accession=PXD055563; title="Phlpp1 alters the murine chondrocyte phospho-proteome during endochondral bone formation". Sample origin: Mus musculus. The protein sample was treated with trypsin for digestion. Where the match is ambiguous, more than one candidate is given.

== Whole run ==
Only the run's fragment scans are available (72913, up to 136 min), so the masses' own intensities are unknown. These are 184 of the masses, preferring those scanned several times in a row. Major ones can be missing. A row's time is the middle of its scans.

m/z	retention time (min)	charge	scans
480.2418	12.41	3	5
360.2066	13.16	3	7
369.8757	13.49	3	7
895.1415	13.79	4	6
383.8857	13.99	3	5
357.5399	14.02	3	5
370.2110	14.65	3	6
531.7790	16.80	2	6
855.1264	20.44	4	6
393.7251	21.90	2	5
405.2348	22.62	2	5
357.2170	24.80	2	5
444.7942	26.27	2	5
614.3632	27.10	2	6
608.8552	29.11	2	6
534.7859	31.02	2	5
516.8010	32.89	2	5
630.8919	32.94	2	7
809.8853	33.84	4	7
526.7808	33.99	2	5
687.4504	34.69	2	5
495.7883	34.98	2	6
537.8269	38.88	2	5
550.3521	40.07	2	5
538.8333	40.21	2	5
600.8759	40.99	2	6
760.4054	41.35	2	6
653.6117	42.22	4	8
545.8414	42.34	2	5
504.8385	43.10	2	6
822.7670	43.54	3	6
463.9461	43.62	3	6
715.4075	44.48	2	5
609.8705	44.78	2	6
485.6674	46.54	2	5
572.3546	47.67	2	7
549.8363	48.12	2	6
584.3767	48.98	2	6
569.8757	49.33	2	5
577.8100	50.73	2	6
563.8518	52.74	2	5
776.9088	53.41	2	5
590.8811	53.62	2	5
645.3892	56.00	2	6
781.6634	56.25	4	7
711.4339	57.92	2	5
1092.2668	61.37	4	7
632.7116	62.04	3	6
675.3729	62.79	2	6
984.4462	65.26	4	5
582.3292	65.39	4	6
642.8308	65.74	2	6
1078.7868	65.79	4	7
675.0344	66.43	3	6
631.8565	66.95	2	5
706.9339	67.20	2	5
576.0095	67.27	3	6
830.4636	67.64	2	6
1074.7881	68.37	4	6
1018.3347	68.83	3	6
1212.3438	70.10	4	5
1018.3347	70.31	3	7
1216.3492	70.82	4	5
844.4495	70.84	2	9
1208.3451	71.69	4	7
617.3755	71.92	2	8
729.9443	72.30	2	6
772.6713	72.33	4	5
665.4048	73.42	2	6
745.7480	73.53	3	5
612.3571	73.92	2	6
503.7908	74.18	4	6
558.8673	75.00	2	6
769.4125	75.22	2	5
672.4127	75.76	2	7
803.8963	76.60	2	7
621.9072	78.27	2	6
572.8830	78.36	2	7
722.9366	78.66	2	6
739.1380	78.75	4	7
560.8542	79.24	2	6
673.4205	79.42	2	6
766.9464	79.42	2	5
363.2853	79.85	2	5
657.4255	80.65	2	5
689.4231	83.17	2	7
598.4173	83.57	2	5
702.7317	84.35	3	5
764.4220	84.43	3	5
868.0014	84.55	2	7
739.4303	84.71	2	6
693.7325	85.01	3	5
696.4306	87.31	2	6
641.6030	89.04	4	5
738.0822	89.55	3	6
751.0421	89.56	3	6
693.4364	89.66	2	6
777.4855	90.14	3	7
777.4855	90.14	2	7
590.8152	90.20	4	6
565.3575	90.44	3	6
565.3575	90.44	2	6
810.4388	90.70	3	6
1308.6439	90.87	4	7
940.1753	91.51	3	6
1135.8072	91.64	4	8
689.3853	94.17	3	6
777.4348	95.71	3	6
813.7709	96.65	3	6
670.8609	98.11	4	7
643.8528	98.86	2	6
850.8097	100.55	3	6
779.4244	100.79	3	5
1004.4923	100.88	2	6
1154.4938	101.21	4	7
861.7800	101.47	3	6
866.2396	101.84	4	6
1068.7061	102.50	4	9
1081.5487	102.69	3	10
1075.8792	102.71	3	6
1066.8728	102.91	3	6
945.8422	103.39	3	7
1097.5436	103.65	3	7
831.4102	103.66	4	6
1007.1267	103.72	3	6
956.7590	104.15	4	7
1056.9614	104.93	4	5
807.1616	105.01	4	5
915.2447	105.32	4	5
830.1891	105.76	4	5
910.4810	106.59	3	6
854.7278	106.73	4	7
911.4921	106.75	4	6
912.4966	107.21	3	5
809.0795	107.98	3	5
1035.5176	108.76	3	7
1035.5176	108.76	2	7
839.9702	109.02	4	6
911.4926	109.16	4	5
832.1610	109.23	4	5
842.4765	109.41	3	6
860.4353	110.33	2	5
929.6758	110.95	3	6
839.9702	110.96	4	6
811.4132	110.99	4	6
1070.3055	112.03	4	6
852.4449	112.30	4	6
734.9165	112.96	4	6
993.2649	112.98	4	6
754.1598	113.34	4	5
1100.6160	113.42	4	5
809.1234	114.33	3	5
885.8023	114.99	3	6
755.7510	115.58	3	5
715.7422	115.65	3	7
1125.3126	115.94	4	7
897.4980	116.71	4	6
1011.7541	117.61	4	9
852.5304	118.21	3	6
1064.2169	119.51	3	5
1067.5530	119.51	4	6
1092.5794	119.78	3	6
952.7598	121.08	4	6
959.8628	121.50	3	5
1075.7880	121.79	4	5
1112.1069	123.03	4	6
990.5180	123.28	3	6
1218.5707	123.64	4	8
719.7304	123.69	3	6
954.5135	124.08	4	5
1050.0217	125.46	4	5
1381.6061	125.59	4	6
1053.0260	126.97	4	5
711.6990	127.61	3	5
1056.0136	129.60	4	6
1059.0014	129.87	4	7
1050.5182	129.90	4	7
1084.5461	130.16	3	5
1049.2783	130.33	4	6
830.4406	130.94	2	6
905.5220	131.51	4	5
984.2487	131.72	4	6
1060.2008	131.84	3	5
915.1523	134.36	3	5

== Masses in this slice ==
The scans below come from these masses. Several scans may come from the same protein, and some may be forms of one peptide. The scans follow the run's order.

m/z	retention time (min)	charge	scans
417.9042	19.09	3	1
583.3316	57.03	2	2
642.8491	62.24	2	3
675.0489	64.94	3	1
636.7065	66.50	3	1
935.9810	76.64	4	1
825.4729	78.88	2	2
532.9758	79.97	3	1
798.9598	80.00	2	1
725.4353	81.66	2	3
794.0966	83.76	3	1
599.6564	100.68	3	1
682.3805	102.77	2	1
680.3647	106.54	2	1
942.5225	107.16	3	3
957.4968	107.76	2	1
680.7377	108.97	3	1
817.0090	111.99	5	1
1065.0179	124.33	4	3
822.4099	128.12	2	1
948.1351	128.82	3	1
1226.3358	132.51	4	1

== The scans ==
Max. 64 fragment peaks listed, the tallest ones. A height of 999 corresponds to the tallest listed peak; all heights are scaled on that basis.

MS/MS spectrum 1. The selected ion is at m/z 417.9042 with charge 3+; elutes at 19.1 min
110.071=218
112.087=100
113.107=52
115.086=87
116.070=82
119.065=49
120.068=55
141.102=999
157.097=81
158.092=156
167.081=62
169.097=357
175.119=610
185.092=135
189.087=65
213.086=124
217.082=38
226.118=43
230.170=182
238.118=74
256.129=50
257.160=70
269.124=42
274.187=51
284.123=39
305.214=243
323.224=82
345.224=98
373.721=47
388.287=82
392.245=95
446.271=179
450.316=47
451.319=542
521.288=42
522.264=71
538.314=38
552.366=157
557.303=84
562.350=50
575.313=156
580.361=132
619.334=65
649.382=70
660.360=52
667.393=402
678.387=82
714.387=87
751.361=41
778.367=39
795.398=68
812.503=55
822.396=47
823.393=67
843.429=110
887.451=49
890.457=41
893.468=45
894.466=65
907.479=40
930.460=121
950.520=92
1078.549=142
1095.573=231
Possible sequences:
* (+304.21)-SERETAVR | high, 99%
Assignments:
* 112.09 = Imm-R-NH3
* 158.09 = y1-NH3+
* 175.12 = y1+
* 257.16 = y2-NH3+
* 274.19 = y2+
* 305.21 = tag ion
* 345.22 = y3+
* 392.25 = b1+
* 446.27 = y4+
* 521.29 = b2+
* 557.30 = y5-H2O+
* 575.31 = y5+
* 660.36 = b3-NH3+
* 714.39 = y6-NH3+
* 843.43 = y7-NH3+
* 890.46 = b5-NH3+
* 907.48 = b5+

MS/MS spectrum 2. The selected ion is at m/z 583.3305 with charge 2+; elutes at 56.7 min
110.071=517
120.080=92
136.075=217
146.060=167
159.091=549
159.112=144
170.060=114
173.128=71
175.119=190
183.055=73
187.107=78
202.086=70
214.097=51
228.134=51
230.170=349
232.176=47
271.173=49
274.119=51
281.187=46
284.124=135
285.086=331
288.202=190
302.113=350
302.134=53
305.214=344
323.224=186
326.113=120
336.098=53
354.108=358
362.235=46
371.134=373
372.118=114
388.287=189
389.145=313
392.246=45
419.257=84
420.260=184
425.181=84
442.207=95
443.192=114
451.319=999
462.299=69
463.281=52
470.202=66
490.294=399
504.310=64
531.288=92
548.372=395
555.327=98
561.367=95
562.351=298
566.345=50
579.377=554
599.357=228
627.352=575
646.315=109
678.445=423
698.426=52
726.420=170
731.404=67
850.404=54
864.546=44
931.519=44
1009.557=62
Possible sequences: none found

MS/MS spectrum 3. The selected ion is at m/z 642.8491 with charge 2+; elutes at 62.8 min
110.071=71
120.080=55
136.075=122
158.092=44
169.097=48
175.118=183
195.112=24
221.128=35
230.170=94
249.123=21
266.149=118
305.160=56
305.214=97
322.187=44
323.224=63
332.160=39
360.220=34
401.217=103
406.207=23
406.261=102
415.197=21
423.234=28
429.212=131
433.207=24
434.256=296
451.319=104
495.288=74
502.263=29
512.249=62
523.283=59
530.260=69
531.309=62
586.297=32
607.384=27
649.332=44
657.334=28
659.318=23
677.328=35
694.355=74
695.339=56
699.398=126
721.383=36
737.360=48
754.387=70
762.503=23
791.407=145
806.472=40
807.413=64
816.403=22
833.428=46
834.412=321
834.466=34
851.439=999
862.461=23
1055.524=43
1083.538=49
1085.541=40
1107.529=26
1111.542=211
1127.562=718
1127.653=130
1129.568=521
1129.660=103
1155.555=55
Possible sequences:
* (+304.21)-EPPAYTFR | high, 99%
Assignments:
* 120.08 = Imm-F
* 136.08 = Imm-Y
* 158.09 = y1-NH3+
* 169.10 = internal PA
* 175.12 = y1+
* 195.11 = internal PP
* 221.13 = internal TF-CO
* 249.12 = internal TF
* 266.15 = internal PPA
* 305.16 = y2-NH3+
* 305.21 = tag ion
* 322.19 = y2+
* 332.16 = internal PAY
* 406.21 = y3-NH3+
* 406.26 = a1+
* 423.23 = y3+
* 429.21 = internal PPAY
* 433.21 = internal PAYT
* 434.26 = b1+
* 530.26 = internal PPAYT
* 531.31 = b2+
* 586.30 = y4+
* 657.33 = y5+
* 677.33 = internal PPAYTF
* 699.40 = b4+
* 737.36 = y6-NH3+
* 754.39 = y6+
* 833.43 = y7-H2O+
* 834.41 = y7-NH3+
* 834.47 = a5+
* 851.44 = y7+
* 862.46 = b5+

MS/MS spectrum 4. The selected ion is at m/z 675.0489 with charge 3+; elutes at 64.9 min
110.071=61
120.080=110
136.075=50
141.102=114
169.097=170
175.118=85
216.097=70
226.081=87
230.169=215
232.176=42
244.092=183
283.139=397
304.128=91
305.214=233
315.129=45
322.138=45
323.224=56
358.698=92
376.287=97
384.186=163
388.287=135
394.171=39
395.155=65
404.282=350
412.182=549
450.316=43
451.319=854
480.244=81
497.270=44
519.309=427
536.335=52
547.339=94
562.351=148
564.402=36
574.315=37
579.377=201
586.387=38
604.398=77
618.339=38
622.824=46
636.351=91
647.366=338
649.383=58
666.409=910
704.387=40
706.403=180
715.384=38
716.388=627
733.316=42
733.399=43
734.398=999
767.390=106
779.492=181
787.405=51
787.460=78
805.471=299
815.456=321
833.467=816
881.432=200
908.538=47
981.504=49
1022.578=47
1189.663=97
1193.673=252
Possible sequences:
* (+304.21)-VDQSVPANEISQK(+304.21) | high, 99%
Assignments:
* 141.10 = internal PA-CO
* 169.10 = internal PA
* 216.10 = internal QS
* 244.09 = internal DQ
* 283.14 = internal PAN
* 305.21 = tag ion
* 315.13 = internal ANE
* 376.29 = a1+
* 404.28 = b1+
* 412.18 = internal PANE
* 451.32 = y1+
* 519.31 = b2+
* 562.35 = y2-NH3+
* 579.38 = y2+
* 647.37 = b3+
* 649.38 = y3-NH3+
* 666.41 = y3+
* 706.40 = a4+
* 716.39 = b4-H2O+
* 734.40 = b4+
* 779.49 = y4+
* 805.47 = a5+
* 815.46 = b5-H2O+
* 833.47 = b5+
* 908.54 = y5+
* 1022.58 = y6+

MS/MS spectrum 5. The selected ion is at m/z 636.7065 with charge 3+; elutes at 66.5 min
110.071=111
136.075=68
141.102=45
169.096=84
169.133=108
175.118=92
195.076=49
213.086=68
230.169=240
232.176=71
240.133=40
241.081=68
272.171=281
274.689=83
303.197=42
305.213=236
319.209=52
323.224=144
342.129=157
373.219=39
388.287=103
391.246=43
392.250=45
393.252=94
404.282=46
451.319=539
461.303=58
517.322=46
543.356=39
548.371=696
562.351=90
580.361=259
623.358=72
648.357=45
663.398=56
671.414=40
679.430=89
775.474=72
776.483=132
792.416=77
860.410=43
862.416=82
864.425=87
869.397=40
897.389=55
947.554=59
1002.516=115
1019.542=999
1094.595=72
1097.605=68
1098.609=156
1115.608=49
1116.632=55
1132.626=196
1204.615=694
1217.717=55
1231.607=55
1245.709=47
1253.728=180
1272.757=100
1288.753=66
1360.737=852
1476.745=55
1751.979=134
Possible sequences:
* (+304.21)-RVQSEDLLDPK(+304.21) | high, 99%
Assignments:
* 213.09 = internal DP
* 274.69 = y2++
* 305.21 = tag ion
* 451.32 = y1+
* 543.36 = b2-NH3+
* 548.37 = y2+
* 623.36 = b8++
* 663.40 = y3+
* 671.41 = b3-NH3+
* 775.47 = b4+
* 776.48 = y4+
* 1002.52 = b6-NH3+
* 1019.54 = b6+
* 1115.61 = b7-NH3+
* 1132.63 = b7+
* 1217.72 = a8+
* 1245.71 = b8+
* 1360.74 = b9+

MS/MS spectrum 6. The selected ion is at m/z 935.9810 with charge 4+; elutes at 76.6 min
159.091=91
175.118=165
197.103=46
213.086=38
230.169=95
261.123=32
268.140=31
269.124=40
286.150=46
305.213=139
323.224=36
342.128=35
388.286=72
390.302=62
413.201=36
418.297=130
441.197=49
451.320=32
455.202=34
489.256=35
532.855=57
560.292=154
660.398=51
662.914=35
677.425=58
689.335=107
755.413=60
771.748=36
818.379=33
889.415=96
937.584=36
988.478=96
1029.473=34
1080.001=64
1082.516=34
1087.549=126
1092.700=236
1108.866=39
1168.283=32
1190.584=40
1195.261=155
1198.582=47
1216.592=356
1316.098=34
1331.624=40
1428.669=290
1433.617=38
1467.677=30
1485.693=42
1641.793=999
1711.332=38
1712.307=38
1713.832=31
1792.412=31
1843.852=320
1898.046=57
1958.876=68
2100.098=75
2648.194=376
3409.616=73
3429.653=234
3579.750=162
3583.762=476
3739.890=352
Possible sequences:
* (+304.21)-IQNK(+304.21)PYTETVDSDGRPDEVVAEEAWQR | high, 99%
Assignments:
* 159.09 = Imm-W
* 175.12 = y1+
* 213.09 = internal PD
* 261.12 = internal PY
* 286.15 = y2-NH3+
* 305.21 = tag ion
* 342.13 = internal PDE
* 390.30 = a1+
* 418.30 = b1+
* 441.20 = internal PDEV
* 489.26 = y3+
* 560.29 = y4+
* 660.40 = b3+
* 689.34 = y5+
* 771.75 = b15+++
* 818.38 = y6+
* 889.42 = y7+
* 988.48 = y8+
* 1029.47 = y18++
* 1080.00 = y19++
* 1087.55 = y9+
* 1092.70 = b4+
* 1198.58 = y10-H2O+
* 1216.59 = y10+
* 1316.10 = y23-H2O++
* 1331.62 = y11+
* 1428.67 = y12+
* 1641.79 = y14+
* 1843.85 = y16+
* 1898.05 = b11+
* 1958.88 = y17+
* 2100.10 = b13+

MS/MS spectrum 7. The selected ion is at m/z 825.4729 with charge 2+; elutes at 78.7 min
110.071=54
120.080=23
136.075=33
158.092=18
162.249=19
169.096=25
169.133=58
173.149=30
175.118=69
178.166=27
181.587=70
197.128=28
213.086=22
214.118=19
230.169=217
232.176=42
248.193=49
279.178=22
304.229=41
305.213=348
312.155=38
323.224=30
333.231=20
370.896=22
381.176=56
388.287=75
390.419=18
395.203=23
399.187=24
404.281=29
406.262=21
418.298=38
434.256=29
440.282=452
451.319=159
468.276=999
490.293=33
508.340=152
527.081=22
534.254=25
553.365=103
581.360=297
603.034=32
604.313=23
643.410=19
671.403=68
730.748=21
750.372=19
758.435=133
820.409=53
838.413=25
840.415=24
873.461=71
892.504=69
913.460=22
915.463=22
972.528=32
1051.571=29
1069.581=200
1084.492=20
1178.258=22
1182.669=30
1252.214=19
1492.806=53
Possible sequences:
* (+304.21)-YIPVDSYGK(+304.21) | high, 99%
Assignments:
* 136.08 = Imm-Y
* 169.13 = internal PV-CO
* 197.13 = internal PV
* 305.21 = tag ion
* 312.16 = internal PVD
* 399.19 = internal PVDS
* 440.28 = a1+
* 451.32 = y1+
* 468.28 = b1+
* 508.34 = y2+
* 553.37 = a2+
* 581.36 = b2+
* 671.40 = y3+
* 758.44 = y4+
* 873.46 = y5+
* 892.50 = b5+
* 972.53 = y6+
* 1051.57 = y7-H2O+
* 1069.58 = y7+
* 1182.67 = y8+

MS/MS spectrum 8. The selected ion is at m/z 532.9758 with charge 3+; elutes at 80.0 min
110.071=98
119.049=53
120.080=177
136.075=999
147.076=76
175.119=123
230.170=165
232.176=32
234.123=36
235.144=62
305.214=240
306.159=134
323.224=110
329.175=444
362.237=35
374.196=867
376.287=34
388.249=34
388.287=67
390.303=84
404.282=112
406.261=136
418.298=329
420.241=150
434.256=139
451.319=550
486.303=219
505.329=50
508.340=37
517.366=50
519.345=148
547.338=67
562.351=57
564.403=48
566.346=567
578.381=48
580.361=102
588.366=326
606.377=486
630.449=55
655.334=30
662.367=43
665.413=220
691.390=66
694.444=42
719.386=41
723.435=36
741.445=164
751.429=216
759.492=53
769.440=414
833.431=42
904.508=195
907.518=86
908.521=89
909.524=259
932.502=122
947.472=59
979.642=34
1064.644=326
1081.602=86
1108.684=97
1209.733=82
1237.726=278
Possible sequences:
* (+304.21)-TLSYYVDK(+304.21) | high, 99%
Assignments:
* 136.08 = Imm-Y
* 305.21 = tag ion
* 406.26 = b1+
* 451.32 = y1+
* 519.35 = b2+
* 566.35 = y2+
* 578.38 = a3+
* 588.37 = b3-H2O+
* 606.38 = b3+
* 665.41 = y3+
* 741.45 = a4+
* 751.43 = b4-H2O+
* 769.44 = b4+
* 904.51 = a5+
* 932.50 = b5+

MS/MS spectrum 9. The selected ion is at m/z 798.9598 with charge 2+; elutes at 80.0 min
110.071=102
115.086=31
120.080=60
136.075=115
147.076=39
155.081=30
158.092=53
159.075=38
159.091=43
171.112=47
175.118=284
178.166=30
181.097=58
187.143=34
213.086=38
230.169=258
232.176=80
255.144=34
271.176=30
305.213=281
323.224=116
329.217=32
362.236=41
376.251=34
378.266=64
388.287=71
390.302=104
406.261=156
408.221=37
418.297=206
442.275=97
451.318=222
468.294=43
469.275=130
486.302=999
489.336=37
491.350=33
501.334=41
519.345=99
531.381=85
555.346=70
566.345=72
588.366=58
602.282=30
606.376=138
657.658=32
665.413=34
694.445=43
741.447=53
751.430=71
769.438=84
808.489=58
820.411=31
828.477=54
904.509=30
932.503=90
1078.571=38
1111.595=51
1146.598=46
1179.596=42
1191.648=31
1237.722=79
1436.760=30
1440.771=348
The same neutral mass as scan 8, at another charge and at about the same time. Shared peaks include that scan's b1+, b2+, b3+, b4+, b5+, y1+, y2+ and y3+.
Possible sequences:
* (+304.21)-TLSYYVDK(+304.21) | high, 99%
Assignments:
* 136.08 = Imm-Y
* 305.21 = tag ion
* 378.27 = a1+
* 406.26 = b1+
* 451.32 = y1+
* 491.35 = a2+
* 501.33 = b2-H2O+
* 519.35 = b2+
* 566.35 = y2+
* 588.37 = b3-H2O+
* 606.38 = b3+
* 665.41 = y3+
* 741.45 = a4+
* 751.43 = b4-H2O+
* 769.44 = b4+
* 828.48 = y4+
* 904.51 = a5+
* 932.50 = b5+
* 1078.57 = y6+
* 1146.60 = b7+
* 1191.65 = y7+

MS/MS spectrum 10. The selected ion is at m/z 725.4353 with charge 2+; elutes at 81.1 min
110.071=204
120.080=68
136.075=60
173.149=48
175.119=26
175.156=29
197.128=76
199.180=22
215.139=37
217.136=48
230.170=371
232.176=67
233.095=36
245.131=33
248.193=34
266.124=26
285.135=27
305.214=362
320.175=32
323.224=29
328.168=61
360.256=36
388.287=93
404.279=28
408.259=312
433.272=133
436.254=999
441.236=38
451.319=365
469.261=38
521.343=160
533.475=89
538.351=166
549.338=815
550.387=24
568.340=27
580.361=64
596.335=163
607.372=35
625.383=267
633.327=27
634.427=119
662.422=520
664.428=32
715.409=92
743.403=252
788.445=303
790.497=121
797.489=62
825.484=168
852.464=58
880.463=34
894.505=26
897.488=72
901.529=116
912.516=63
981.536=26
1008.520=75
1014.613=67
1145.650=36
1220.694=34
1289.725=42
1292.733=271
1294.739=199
Possible sequences:
* (+304.21)-MLIYSSK(+304.21) | fairly high, 90%
* (+304.21)-MLLYSSK(+304.21) | very low, 5%
Leucine and isoleucine cannot be told apart here.
Assignments under the best match:
* 136.08 = Imm-Y
* 305.21 = tag ion
* 408.26 = a1+
* 436.25 = b1+
* 451.32 = y1+
* 521.34 = a2+
* 538.35 = y2+
* 549.34 = b2+
* 607.37 = y3-H2O+
* 625.38 = y3+
* 634.43 = a3+
* 662.42 = b3+
* 788.45 = y4+
* 797.49 = a4+
* 825.48 = b4+
* 894.51 = b5-H2O+
* 901.53 = y5+
* 912.52 = b5+
* 981.54 = b6-H2O+
* 1014.61 = y6+
Looks chimeric with: (+304.21)-QYFHQLQEMNVK(+304.21) [z=3] - y2+ 550.39, b2+ 596.34, y3+ 664.43, b3+ 743.40, b4+ 880.46, b5+ 1008.52

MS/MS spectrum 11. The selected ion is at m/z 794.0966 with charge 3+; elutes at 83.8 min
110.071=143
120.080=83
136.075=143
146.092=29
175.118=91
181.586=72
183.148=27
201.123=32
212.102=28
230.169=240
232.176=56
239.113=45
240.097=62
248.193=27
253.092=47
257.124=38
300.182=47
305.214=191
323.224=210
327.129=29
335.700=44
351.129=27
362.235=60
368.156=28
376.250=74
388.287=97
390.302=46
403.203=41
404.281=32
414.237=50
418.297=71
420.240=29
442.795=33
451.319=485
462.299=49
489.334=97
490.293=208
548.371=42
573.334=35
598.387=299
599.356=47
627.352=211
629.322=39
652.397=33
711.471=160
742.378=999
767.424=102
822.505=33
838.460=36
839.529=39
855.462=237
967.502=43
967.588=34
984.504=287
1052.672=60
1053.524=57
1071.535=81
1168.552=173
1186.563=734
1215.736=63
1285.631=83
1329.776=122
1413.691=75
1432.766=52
Possible sequences:
* (+304.21)-GQHDLESDVQQQLFK(+304.21) | high, 99%
Assignments:
* 110.07 = Imm-H
* 120.08 = Imm-F
* 253.09 = internal HD
* 257.12 = internal QQ
* 305.21 = tag ion
* 362.24 = b1+
* 451.32 = y1+
* 462.30 = a2+
* 490.29 = b2+
* 598.39 = y2+
* 599.36 = a3+
* 627.35 = b3+
* 711.47 = y3+
* 742.38 = b4+
* 822.51 = y4-NH3+
* 839.53 = y4+
* 855.46 = b5+
* 967.59 = y5+
* 984.50 = b6+
* 1053.52 = b7-H2O+
* 1071.54 = b7+
* 1168.55 = b8-H2O+
* 1186.56 = b8+
* 1285.63 = b9+
* 1413.69 = b10+

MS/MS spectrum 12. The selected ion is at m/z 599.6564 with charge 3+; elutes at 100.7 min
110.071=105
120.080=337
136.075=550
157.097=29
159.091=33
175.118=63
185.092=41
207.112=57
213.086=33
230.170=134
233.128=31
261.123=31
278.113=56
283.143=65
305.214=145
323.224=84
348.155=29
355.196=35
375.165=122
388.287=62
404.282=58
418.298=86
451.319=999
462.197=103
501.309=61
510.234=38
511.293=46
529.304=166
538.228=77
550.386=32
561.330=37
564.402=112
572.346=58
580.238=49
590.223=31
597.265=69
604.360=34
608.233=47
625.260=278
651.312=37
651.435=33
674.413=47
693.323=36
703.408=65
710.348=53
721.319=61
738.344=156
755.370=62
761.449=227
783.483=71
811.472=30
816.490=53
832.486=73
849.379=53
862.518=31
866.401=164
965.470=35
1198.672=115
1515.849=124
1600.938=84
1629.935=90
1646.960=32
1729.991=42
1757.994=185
Possible sequences:
* SPYNYLQVAYFK(+304.21) | high, 99%
Assignments:
* 120.08 = Imm-F
* 136.08 = Imm-Y
* 157.10 = a2+
* 185.09 = b2+
* 233.13 = internal PY-CO
* 261.12 = internal PY
* 278.11 = internal YN
* 305.21 = tag ion
* 348.16 = b3+
* 375.17 = internal PYN
* 451.32 = y1+
* 462.20 = b4+
* 538.23 = internal PYNY
* 597.27 = a5+
* 608.23 = b5-NH3+
* 625.26 = b5+
* 651.31 = internal PYNYL
* 710.35 = a6+
* 721.32 = b6-NH3+
* 738.34 = b6+
* 761.45 = y3+
* 832.49 = y4+
* 849.38 = b7-NH3+
* 866.40 = b7+
* 965.47 = b8+

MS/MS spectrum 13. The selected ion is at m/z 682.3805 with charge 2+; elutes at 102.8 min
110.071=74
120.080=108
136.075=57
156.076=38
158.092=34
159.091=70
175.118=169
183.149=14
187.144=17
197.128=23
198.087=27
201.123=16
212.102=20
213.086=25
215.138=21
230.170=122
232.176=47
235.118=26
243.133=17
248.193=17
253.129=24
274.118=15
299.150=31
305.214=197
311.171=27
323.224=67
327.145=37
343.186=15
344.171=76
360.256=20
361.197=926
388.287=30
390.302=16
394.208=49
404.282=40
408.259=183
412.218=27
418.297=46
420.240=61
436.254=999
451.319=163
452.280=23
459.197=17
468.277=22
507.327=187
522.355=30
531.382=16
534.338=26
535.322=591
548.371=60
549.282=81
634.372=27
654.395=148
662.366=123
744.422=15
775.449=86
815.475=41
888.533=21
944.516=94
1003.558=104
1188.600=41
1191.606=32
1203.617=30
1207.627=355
Possible sequences:
* (+304.21)-DELLLDWR | high, 99%
Assignments:
* 158.09 = y1-NH3+
* 159.09 = Imm-W
* 175.12 = y1+
* 305.21 = tag ion
* 343.19 = y5-NH3++
* 344.17 = y2-NH3+
* 361.20 = y2+
* 420.24 = b1+
* 459.20 = y3-NH3+
* 549.28 = b2+
* 634.37 = a3+
* 662.37 = b3+
* 775.45 = b4+
* 815.48 = y6+
* 888.53 = b5+
* 944.52 = y7+
* 1003.56 = b6+

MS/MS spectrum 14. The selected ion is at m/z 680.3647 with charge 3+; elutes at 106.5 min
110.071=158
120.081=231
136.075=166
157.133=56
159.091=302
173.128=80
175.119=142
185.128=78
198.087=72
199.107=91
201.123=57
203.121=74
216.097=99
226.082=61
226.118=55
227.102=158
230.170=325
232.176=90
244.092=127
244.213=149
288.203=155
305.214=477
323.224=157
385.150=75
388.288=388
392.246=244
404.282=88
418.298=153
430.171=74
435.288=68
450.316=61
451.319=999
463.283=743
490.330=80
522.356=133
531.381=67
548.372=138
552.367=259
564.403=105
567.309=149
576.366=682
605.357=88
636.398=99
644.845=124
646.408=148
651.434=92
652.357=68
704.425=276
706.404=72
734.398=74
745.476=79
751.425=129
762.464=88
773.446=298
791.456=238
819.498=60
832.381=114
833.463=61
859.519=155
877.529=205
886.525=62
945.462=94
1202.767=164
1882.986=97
Possible sequences:
* IAEGFGDAALIMVDNAK(+304.21) | fairly high, 90%
Assignments:
* 120.08 = Imm-F
* 157.13 = a2+
* 185.13 = b2+
* 305.21 = tag ion
* 451.32 = y1+
* 522.36 = y2+
* 636.40 = y3+
* 734.40 = y4-NH3+
* 751.43 = y4+
* 832.38 = b9+
* 833.46 = y5-NH3+
* 945.46 = b10+

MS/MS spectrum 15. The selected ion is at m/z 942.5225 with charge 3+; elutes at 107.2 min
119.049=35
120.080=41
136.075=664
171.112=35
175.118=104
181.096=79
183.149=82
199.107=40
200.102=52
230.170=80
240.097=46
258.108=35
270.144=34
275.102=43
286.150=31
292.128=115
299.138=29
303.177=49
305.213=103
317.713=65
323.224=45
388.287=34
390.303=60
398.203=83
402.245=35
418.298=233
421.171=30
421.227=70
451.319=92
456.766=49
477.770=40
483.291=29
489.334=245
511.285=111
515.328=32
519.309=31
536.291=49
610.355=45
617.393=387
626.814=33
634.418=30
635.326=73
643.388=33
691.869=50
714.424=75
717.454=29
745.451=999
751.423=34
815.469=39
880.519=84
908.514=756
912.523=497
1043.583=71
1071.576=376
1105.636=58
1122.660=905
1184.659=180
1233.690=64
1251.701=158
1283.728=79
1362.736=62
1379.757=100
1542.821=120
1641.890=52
Possible sequences:
* (+304.21)-LAQQYYLVYQEPIPTAQLVQR | high, 99%
Assignments:
* 136.08 = Imm-Y
* 171.11 = internal PT-CO
* 175.12 = y1+
* 181.10 = internal PT-H2O
* 199.11 = internal PT
* 200.10 = internal AQ
* 240.10 = internal QE-H2O
* 258.11 = internal QE
* 270.14 = internal PTA
* 286.15 = y2-NH3+
* 292.13 = internal QY
* 303.18 = y2+
* 305.21 = tag ion
* 390.30 = a1+
* 398.20 = internal PTAQ
* 402.25 = y3+
* 418.30 = b1+
* 421.17 = internal YQE
* 456.77 = y8++
* 489.33 = b2+
* 511.29 = internal PTAQL
* 515.33 = y4+
* 610.36 = internal PTAQLV
* 617.39 = b3+
* 643.39 = y5+
* 714.42 = y6+
* 717.45 = a4+
* 745.45 = b4+
* 815.47 = y7+
* 880.52 = a5+
* 908.51 = b5+
* 912.52 = y8+
* 1043.58 = a6+
* 1071.58 = b6+
* 1105.64 = y10-NH3+
* 1122.66 = y10+
* 1184.66 = b7+
* 1233.69 = y11-H2O+
* 1251.70 = y11+
* 1283.73 = b8+
* 1362.74 = y12-NH3+
* 1379.76 = y12+
* 1542.82 = y13+
* 1641.89 = y14+

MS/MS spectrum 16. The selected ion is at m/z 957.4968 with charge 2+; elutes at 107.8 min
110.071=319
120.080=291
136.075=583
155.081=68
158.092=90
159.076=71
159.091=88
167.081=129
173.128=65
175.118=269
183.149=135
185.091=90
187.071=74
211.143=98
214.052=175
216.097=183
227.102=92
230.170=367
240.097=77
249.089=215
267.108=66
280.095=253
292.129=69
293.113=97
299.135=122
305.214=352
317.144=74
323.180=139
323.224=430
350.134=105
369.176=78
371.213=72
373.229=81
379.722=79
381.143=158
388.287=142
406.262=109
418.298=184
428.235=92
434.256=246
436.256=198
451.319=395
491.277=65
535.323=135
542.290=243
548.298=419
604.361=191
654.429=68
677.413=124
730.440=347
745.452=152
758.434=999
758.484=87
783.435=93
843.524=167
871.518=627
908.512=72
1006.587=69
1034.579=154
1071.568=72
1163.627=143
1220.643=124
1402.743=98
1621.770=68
Possible sequences:
* (+304.21)-EGGPLLYEGISLTM(+15.99)N | high, 99%
Assignments:
* 136.08 = Imm-Y
* 216.10 = y2-CH4SO+
* 280.10 = y2+
* 305.21 = tag ion
* 317.14 = y3-CH4SO+
* 350.13 = internal YEG
* 381.14 = y3+
* 406.26 = a1+
* 434.26 = b1+
* 491.28 = b2+
* 548.30 = b3+
* 730.44 = a5+
* 758.43 = b5+
* 843.52 = a6+
* 871.52 = b6+
* 1006.59 = a7+
* 1034.58 = b7+
* 1163.63 = b8+
* 1220.64 = b9+
* 1402.74 = b11-H2O+

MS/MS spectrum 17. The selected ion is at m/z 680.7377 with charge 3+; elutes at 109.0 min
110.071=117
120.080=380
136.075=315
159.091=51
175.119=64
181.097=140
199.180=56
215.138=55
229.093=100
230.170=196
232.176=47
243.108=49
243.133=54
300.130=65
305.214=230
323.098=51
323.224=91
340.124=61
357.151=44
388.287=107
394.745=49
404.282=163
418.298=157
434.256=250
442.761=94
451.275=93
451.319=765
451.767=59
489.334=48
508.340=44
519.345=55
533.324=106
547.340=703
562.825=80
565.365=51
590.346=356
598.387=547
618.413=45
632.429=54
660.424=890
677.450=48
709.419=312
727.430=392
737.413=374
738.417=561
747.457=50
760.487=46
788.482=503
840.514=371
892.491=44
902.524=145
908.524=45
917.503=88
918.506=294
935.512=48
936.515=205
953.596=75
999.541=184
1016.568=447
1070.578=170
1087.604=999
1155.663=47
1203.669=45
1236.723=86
Possible sequences:
* (+304.21)-ELLQNNALLEFK(+304.21) | high, 99%
Assignments:
* 120.08 = Imm-F
* 215.14 = internal LE-CO
* 229.09 = internal NN
* 243.11 = internal QN
* 243.13 = internal LE
* 300.13 = internal NNA
* 305.21 = tag ion
* 357.15 = internal QNN
* 434.26 = b1+
* 451.32 = y1+
* 519.35 = a2+
* 547.34 = b2+
* 598.39 = y2+
* 632.43 = a3+
* 660.42 = b3+
* 709.42 = y3-H2O+
* 727.43 = y3+
* 760.49 = a4+
* 788.48 = b4+
* 840.51 = y4+
* 902.52 = b5+
* 953.60 = y5+
* 999.54 = b6-NH3+
* 1016.57 = b6+
* 1070.58 = b7-NH3+
* 1087.60 = b7+

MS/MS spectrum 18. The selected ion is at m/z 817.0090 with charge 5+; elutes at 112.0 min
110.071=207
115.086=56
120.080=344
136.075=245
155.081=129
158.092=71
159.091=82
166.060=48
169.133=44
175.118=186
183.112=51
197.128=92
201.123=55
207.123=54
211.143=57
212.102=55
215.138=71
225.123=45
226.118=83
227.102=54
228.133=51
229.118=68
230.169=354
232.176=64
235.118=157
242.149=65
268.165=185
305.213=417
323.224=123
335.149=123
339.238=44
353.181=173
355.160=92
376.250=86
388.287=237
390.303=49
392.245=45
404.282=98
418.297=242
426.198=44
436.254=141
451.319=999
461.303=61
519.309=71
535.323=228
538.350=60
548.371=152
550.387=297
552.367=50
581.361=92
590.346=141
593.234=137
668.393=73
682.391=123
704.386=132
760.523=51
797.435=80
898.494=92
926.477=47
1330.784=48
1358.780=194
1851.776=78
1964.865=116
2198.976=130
Possible sequences:
* (+304.21)-LYSEEK(+304.21)PQEAVPHLEAALQEYFVADEEC(+57.02)R plus a sodium ion in place of a proton (+21.982 Da), site not determined | low, 40%
Assignments:
* 110.07 = Imm-H
* 120.08 = Imm-F
* 136.08 = Imm-Y
* 158.09 = y1-NH3+
* 175.12 = y1+
* 268.17 = internal AVP
* 305.21 = tag ion
* 335.15 = y2+
* 355.16 = internal PQE
* 390.30 = a1+
* 418.30 = b1+
* 426.20 = internal PQEA
* 581.36 = b2+
* 593.23 = y4+
* 668.39 = b3+
* 797.44 = b4+
* 926.48 = b5+
* 1330.78 = a6+
* 1358.78 = b6+
* 1851.78 = y15+
* 1964.87 = y16+
* 2198.98 = y18+

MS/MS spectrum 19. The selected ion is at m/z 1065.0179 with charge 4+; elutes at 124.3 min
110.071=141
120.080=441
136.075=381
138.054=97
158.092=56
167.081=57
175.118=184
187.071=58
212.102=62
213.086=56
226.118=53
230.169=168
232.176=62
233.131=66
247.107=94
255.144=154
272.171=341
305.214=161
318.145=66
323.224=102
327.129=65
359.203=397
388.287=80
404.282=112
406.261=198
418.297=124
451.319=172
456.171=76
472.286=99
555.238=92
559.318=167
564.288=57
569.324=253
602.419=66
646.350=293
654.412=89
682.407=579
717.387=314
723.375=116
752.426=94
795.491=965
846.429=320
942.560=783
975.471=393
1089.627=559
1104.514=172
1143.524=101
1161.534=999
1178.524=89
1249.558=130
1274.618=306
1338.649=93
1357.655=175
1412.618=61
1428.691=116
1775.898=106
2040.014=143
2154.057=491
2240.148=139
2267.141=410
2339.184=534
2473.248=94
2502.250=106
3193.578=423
Possible sequences:
* (+304.21)-TYLLFFPNDEVMHQNLAYYTAM(+15.99)LGEEEASSISPR | fairly high, 90%
* (+304.21)-TYLLFFPNDEVM(+15.99)HQNLAYYTAMLGEEEASSISPR | very low, 5%
These differ only in where the modification sits.
Assignments under the best match:
* 110.07 = Imm-H
* 120.08 = Imm-F
* 136.08 = Imm-Y
* 158.09 = y1-NH3+
* 175.12 = y1+
* 187.07 = internal GE
* 212.10 = internal PN
* 255.14 = y2-NH3+
* 272.17 = y2+
* 305.21 = tag ion
* 318.15 = internal M(+15.99)LG
* 327.13 = internal PND
* 359.20 = y3+
* 406.26 = b1+
* 456.17 = internal PNDE
* 472.29 = y4+
* 555.24 = internal PNDEV
* 559.32 = y5+
* 569.32 = b2+
* 646.35 = y6+
* 654.41 = a3+
* 682.41 = b3+
* 717.39 = y7+
* 795.49 = b4+
* 846.43 = y8+
* 942.56 = b5+
* 975.47 = y9+
* 1089.63 = b6+
* 1104.51 = y10+
* 1143.52 = y11-H2O+
* 1161.53 = y11+
* 1274.62 = y12+
* 1357.66 = y13-CH4SO+
* 1428.69 = y14-CH4SO+
* 2040.01 = b14+
* 2154.06 = b15+
* 2267.14 = b16+

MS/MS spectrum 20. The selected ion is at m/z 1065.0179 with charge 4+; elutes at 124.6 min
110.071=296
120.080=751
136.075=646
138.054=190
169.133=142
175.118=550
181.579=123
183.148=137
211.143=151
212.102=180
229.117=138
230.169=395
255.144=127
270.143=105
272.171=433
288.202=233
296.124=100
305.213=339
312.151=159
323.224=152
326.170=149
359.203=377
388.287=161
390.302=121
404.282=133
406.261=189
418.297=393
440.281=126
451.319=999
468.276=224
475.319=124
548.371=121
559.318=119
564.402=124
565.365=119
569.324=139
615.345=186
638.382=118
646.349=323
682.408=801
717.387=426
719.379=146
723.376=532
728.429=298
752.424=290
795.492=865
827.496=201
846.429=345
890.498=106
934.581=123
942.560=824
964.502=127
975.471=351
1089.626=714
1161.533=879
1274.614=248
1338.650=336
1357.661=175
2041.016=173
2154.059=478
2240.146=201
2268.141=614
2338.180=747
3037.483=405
The same precursor as scan 19 and at about the same time. Recurring here: that scan's y3+, y5+, y6+, y7+, y8+, y9+, y11+ and y12+.
Possible sequences:
* (+304.21)-TYLLFFPNDEVMHQNLAYYTAM(+15.99)LGEEEASSISPR | medium, 75%
* (+304.21)-TYLLFFPNDEVM(+15.99)HQNLAYYTAMLGEEEASSISPR | very low, 25%
These differ only in where the modification sits.
Assignments under the best match:
* 110.07 = Imm-H
* 120.08 = Imm-F
* 136.08 = Imm-Y
* 175.12 = y1+
* 212.10 = internal PN
* 229.12 = internal EV
* 255.14 = y2-NH3+
* 272.17 = y2+
* 305.21 = tag ion
* 359.20 = y3+
* 406.26 = b1+
* 559.32 = y5+
* 569.32 = b2+
* 646.35 = y6+
* 682.41 = b3+
* 717.39 = y7+
* 795.49 = b4+
* 846.43 = y8+
* 942.56 = b5+
* 975.47 = y9+
* 1089.63 = b6+
* 1161.53 = y11+
* 1274.61 = y12+
* 1357.66 = y13-CH4SO+
* 2154.06 = b15+
* 2338.18 = b17+

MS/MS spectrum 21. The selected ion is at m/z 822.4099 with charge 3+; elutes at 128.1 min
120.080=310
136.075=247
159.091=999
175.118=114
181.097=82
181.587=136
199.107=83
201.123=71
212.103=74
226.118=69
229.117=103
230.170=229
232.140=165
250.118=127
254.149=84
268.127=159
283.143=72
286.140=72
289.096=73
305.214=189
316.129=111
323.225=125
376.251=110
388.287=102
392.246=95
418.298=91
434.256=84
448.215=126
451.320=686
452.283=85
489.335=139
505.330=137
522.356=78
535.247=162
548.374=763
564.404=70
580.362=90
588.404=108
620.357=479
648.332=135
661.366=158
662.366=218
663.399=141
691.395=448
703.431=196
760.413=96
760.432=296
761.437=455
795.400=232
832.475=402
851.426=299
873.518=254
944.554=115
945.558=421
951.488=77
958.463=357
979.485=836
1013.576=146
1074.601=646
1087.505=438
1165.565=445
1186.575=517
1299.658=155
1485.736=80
Possible sequences:
* (+304.21)-SLDAC(+57.02)QWLVEYFISSEGR with an M+1 precursor | high, 99%
Assignments:
* 120.08 = Imm-F
* 136.08 = Imm-Y
* 159.09 = Imm-W
* 175.12 = y1+
* 181.10 = y3++
* 201.12 = internal IS
* 229.12 = internal LD
* 232.14 = y2+
* 268.13 = y5++
* 289.10 = internal C(+57.02)Q
* 305.21 = tag ion
* 392.25 = b1+
* 448.22 = y4+
* 505.33 = b2+
* 535.25 = y5+
* 620.36 = b3+
* 648.33 = y6+
* 663.40 = a4+
* 691.40 = b4+
* 795.40 = y7+
* 851.43 = b5+
* 951.49 = a6+
* 958.46 = y8+
* 979.49 = b6+
* 1087.51 = y9+
* 1165.57 = b7+
* 1186.58 = y10+
* 1299.66 = y11+
* 1485.74 = y12+

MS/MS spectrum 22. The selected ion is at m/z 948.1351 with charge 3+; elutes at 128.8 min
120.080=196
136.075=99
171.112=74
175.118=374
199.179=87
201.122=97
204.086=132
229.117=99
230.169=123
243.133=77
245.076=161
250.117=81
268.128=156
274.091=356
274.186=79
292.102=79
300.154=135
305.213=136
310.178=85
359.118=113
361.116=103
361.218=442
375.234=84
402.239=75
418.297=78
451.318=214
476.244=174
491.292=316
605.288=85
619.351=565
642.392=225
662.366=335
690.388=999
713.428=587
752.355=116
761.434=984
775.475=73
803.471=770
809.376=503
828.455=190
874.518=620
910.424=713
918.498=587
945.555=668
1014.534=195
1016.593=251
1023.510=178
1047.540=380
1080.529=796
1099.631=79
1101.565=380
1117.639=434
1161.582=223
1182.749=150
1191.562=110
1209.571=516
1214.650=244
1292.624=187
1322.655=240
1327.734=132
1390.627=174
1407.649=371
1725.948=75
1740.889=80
Possible sequences:
* (+304.21)-WQALDENMDLLEGITGFEDSVR | high, 99%
Assignments:
* 120.08 = Imm-F
* 171.11 = internal GI
* 175.12 = y1+
* 201.12 = internal LD-CO
* 229.12 = internal LD
* 243.13 = internal LE
* 245.08 = internal DE
* 274.19 = y2+
* 300.15 = internal ALD
* 305.21 = tag ion
* 359.12 = internal DEN
* 361.12 = internal NMD
* 361.22 = y3+
* 476.24 = y4+
* 491.29 = b1+
* 605.29 = y5+
* 619.35 = b2+
* 690.39 = b3+
* 752.36 = y6+
* 775.48 = a4+
* 803.47 = b4+
* 809.38 = y7+
* 910.42 = y8+
* 918.50 = b5+
* 1023.51 = y9+
* 1047.54 = b6+
* 1080.53 = y10+
* 1161.58 = b7+
* 1191.56 = y11-H2O+
* 1209.57 = y11+
* 1292.62 = b8+
* 1322.66 = y12+
* 1390.63 = b9-NH3+
* 1407.65 = b9+

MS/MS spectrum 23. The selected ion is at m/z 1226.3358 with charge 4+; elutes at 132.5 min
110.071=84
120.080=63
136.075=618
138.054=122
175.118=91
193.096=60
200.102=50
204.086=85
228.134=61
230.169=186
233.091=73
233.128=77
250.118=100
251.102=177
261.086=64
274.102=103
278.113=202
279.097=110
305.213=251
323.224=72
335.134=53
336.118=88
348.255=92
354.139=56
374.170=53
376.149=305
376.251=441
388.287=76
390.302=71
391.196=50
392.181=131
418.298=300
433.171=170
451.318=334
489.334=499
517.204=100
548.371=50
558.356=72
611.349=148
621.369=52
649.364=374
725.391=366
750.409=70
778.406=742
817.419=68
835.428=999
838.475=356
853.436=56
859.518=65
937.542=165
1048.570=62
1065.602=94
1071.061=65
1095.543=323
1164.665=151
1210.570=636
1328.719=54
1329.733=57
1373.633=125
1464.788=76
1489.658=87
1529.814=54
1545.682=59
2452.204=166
Possible sequences:
* (+304.21)-ALC(+57.02)EGPYDYDGYNYLDYSADLFQAITDHYVQVLNC(+57.02)K(+304.21) | fairly high, 90%
Assignments:
* 110.07 = Imm-H
* 120.08 = Imm-F
* 136.08 = Imm-Y
* 200.10 = internal QA
* 228.13 = internal VQ
* 233.09 = internal YS-H2O
* 250.12 = internal YN-CO
* 251.10 = internal YS
* 274.10 = internal SAD
* 278.11 = internal YN
* 279.10 = internal YD
* 305.21 = tag ion
* 335.13 = internal GYN
* 336.12 = internal YDG
* 348.26 = a1+
* 354.14 = internal TDH
* 376.15 = internal PYD
* 376.25 = b1+
* 391.20 = internal NYL
* 392.18 = internal YLD
* 433.17 = internal GPYD
* 451.32 = y1+
* 489.33 = b2+
* 517.20 = internal TDHY
* 611.35 = y2+
* 621.37 = a3+
* 649.36 = b3+
* 725.39 = y3+
* 750.41 = a4+
* 778.41 = b4+
* 817.42 = b5-H2O+
* 835.43 = b5+
* 838.48 = y4+
* 937.54 = y5+
* 1048.57 = y6-NH3+
* 1065.60 = y6+
* 1095.54 = b7+
* 1164.67 = y7+
* 1210.57 = b8+
* 1373.63 = b9+
* 1464.79 = y9+
* 1545.68 = b11+

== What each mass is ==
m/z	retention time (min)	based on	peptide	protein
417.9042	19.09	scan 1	(+304.21)-SERETAVR	P3h1
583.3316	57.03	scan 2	no label	-
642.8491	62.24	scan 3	(+304.21)-EPPAYTFR	P3h1 (or a close relative)
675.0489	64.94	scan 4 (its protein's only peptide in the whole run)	(+304.21)-VDQSVPANEISQK(+304.21)	Mrps31 (rests on one peptide)
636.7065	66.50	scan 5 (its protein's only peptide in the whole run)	(+304.21)-RVQSEDLLDPK(+304.21)	Dhx37 (rests on one peptide)
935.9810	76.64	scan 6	(+304.21)-IQNK(+304.21)PYTETVDSDGRPDEVVAEEAWQR	Usp19
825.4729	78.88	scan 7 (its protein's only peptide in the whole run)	(+304.21)-YIPVDSYGK(+304.21)	Fut11 (rests on one peptide)
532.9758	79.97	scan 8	(+304.21)-TLSYYVDK(+304.21)	Phldb1
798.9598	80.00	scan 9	(+304.21)-TLSYYVDK(+304.21)	Phldb1
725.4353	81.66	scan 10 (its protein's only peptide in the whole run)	(+304.21)-MLIYSSK(+304.21)	Gorasp2 (or a close relative) (rests on one peptide)
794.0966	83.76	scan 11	(+304.21)-GQHDLESDVQQQLFK(+304.21)	Usp24
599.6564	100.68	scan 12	SPYNYLQVAYFK(+304.21)	P3h1
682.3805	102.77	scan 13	(+304.21)-DELLLDWR	Usp19
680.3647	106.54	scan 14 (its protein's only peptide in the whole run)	IAEGFGDAALIMVDNAK(+304.21)	Emc8 (rests on one peptide)
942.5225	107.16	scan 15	(+304.21)-LAQQYYLVYQEPIPTAQLVQR	Psma2
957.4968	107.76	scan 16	(+304.21)-EGGPLLYEGISLTM(+15.99)N	P3h1
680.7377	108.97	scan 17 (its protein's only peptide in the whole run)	(+304.21)-ELLQNNALLEFK(+304.21)	Gpsm2 (rests on one peptide)
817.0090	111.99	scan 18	(+304.21)-LYSEEK(+304.21)PQEAVPHLEAALQEYFVADEEC(+57.02)R plus a sodium ion in place of a proton (+21.982 Da), site not determined (only a guess)	P3h1, if the peptide is right
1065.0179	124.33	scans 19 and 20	(+304.21)-TYLLFFPNDEVMHQNLAYYTAM(+15.99)LGEEEASSISPR (site uncertain)	P3h1
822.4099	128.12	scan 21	(+304.21)-SLDAC(+57.02)QWLVEYFISSEGR with an M+1 precursor	Usp24
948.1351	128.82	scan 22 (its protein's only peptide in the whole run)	(+304.21)-WQALDENMDLLEGITGFEDSVR	Eif3k (rests on one peptide)
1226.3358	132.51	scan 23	(+304.21)-ALC(+57.02)EGPYDYDGYNYLDYSADLFQAITDHYVQVLNC(+57.02)K(+304.21)	P3h1

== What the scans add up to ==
- Scans 1, 3, 12, 16, 19, 20 and 23: 6 peptides of Prolyl 3-hydroxylase 1 (P3h1, Q3V1T4). These scans cover residues 147-158, 247-282, 329-362, 412-419, 451-465 and 606-613 of its 739 residues. 1 of the peptides could also come from a close relative. Scan 18 may belong here too.
- Scans 6 and 13: 2 peptides of Ubiquitin carboxyl-terminal hydrolase 19 (Usp19, Q3UJD6). These scans cover residues 52-59 and 649-675 of its 1360 residues.
- Scans 11 and 21: 2 peptides of Ubiquitin carboxyl-terminal hydrolase 24 (Usp24, B1AY13). These scans cover residues 756-770 and 2199-2216 of its 2617 residues.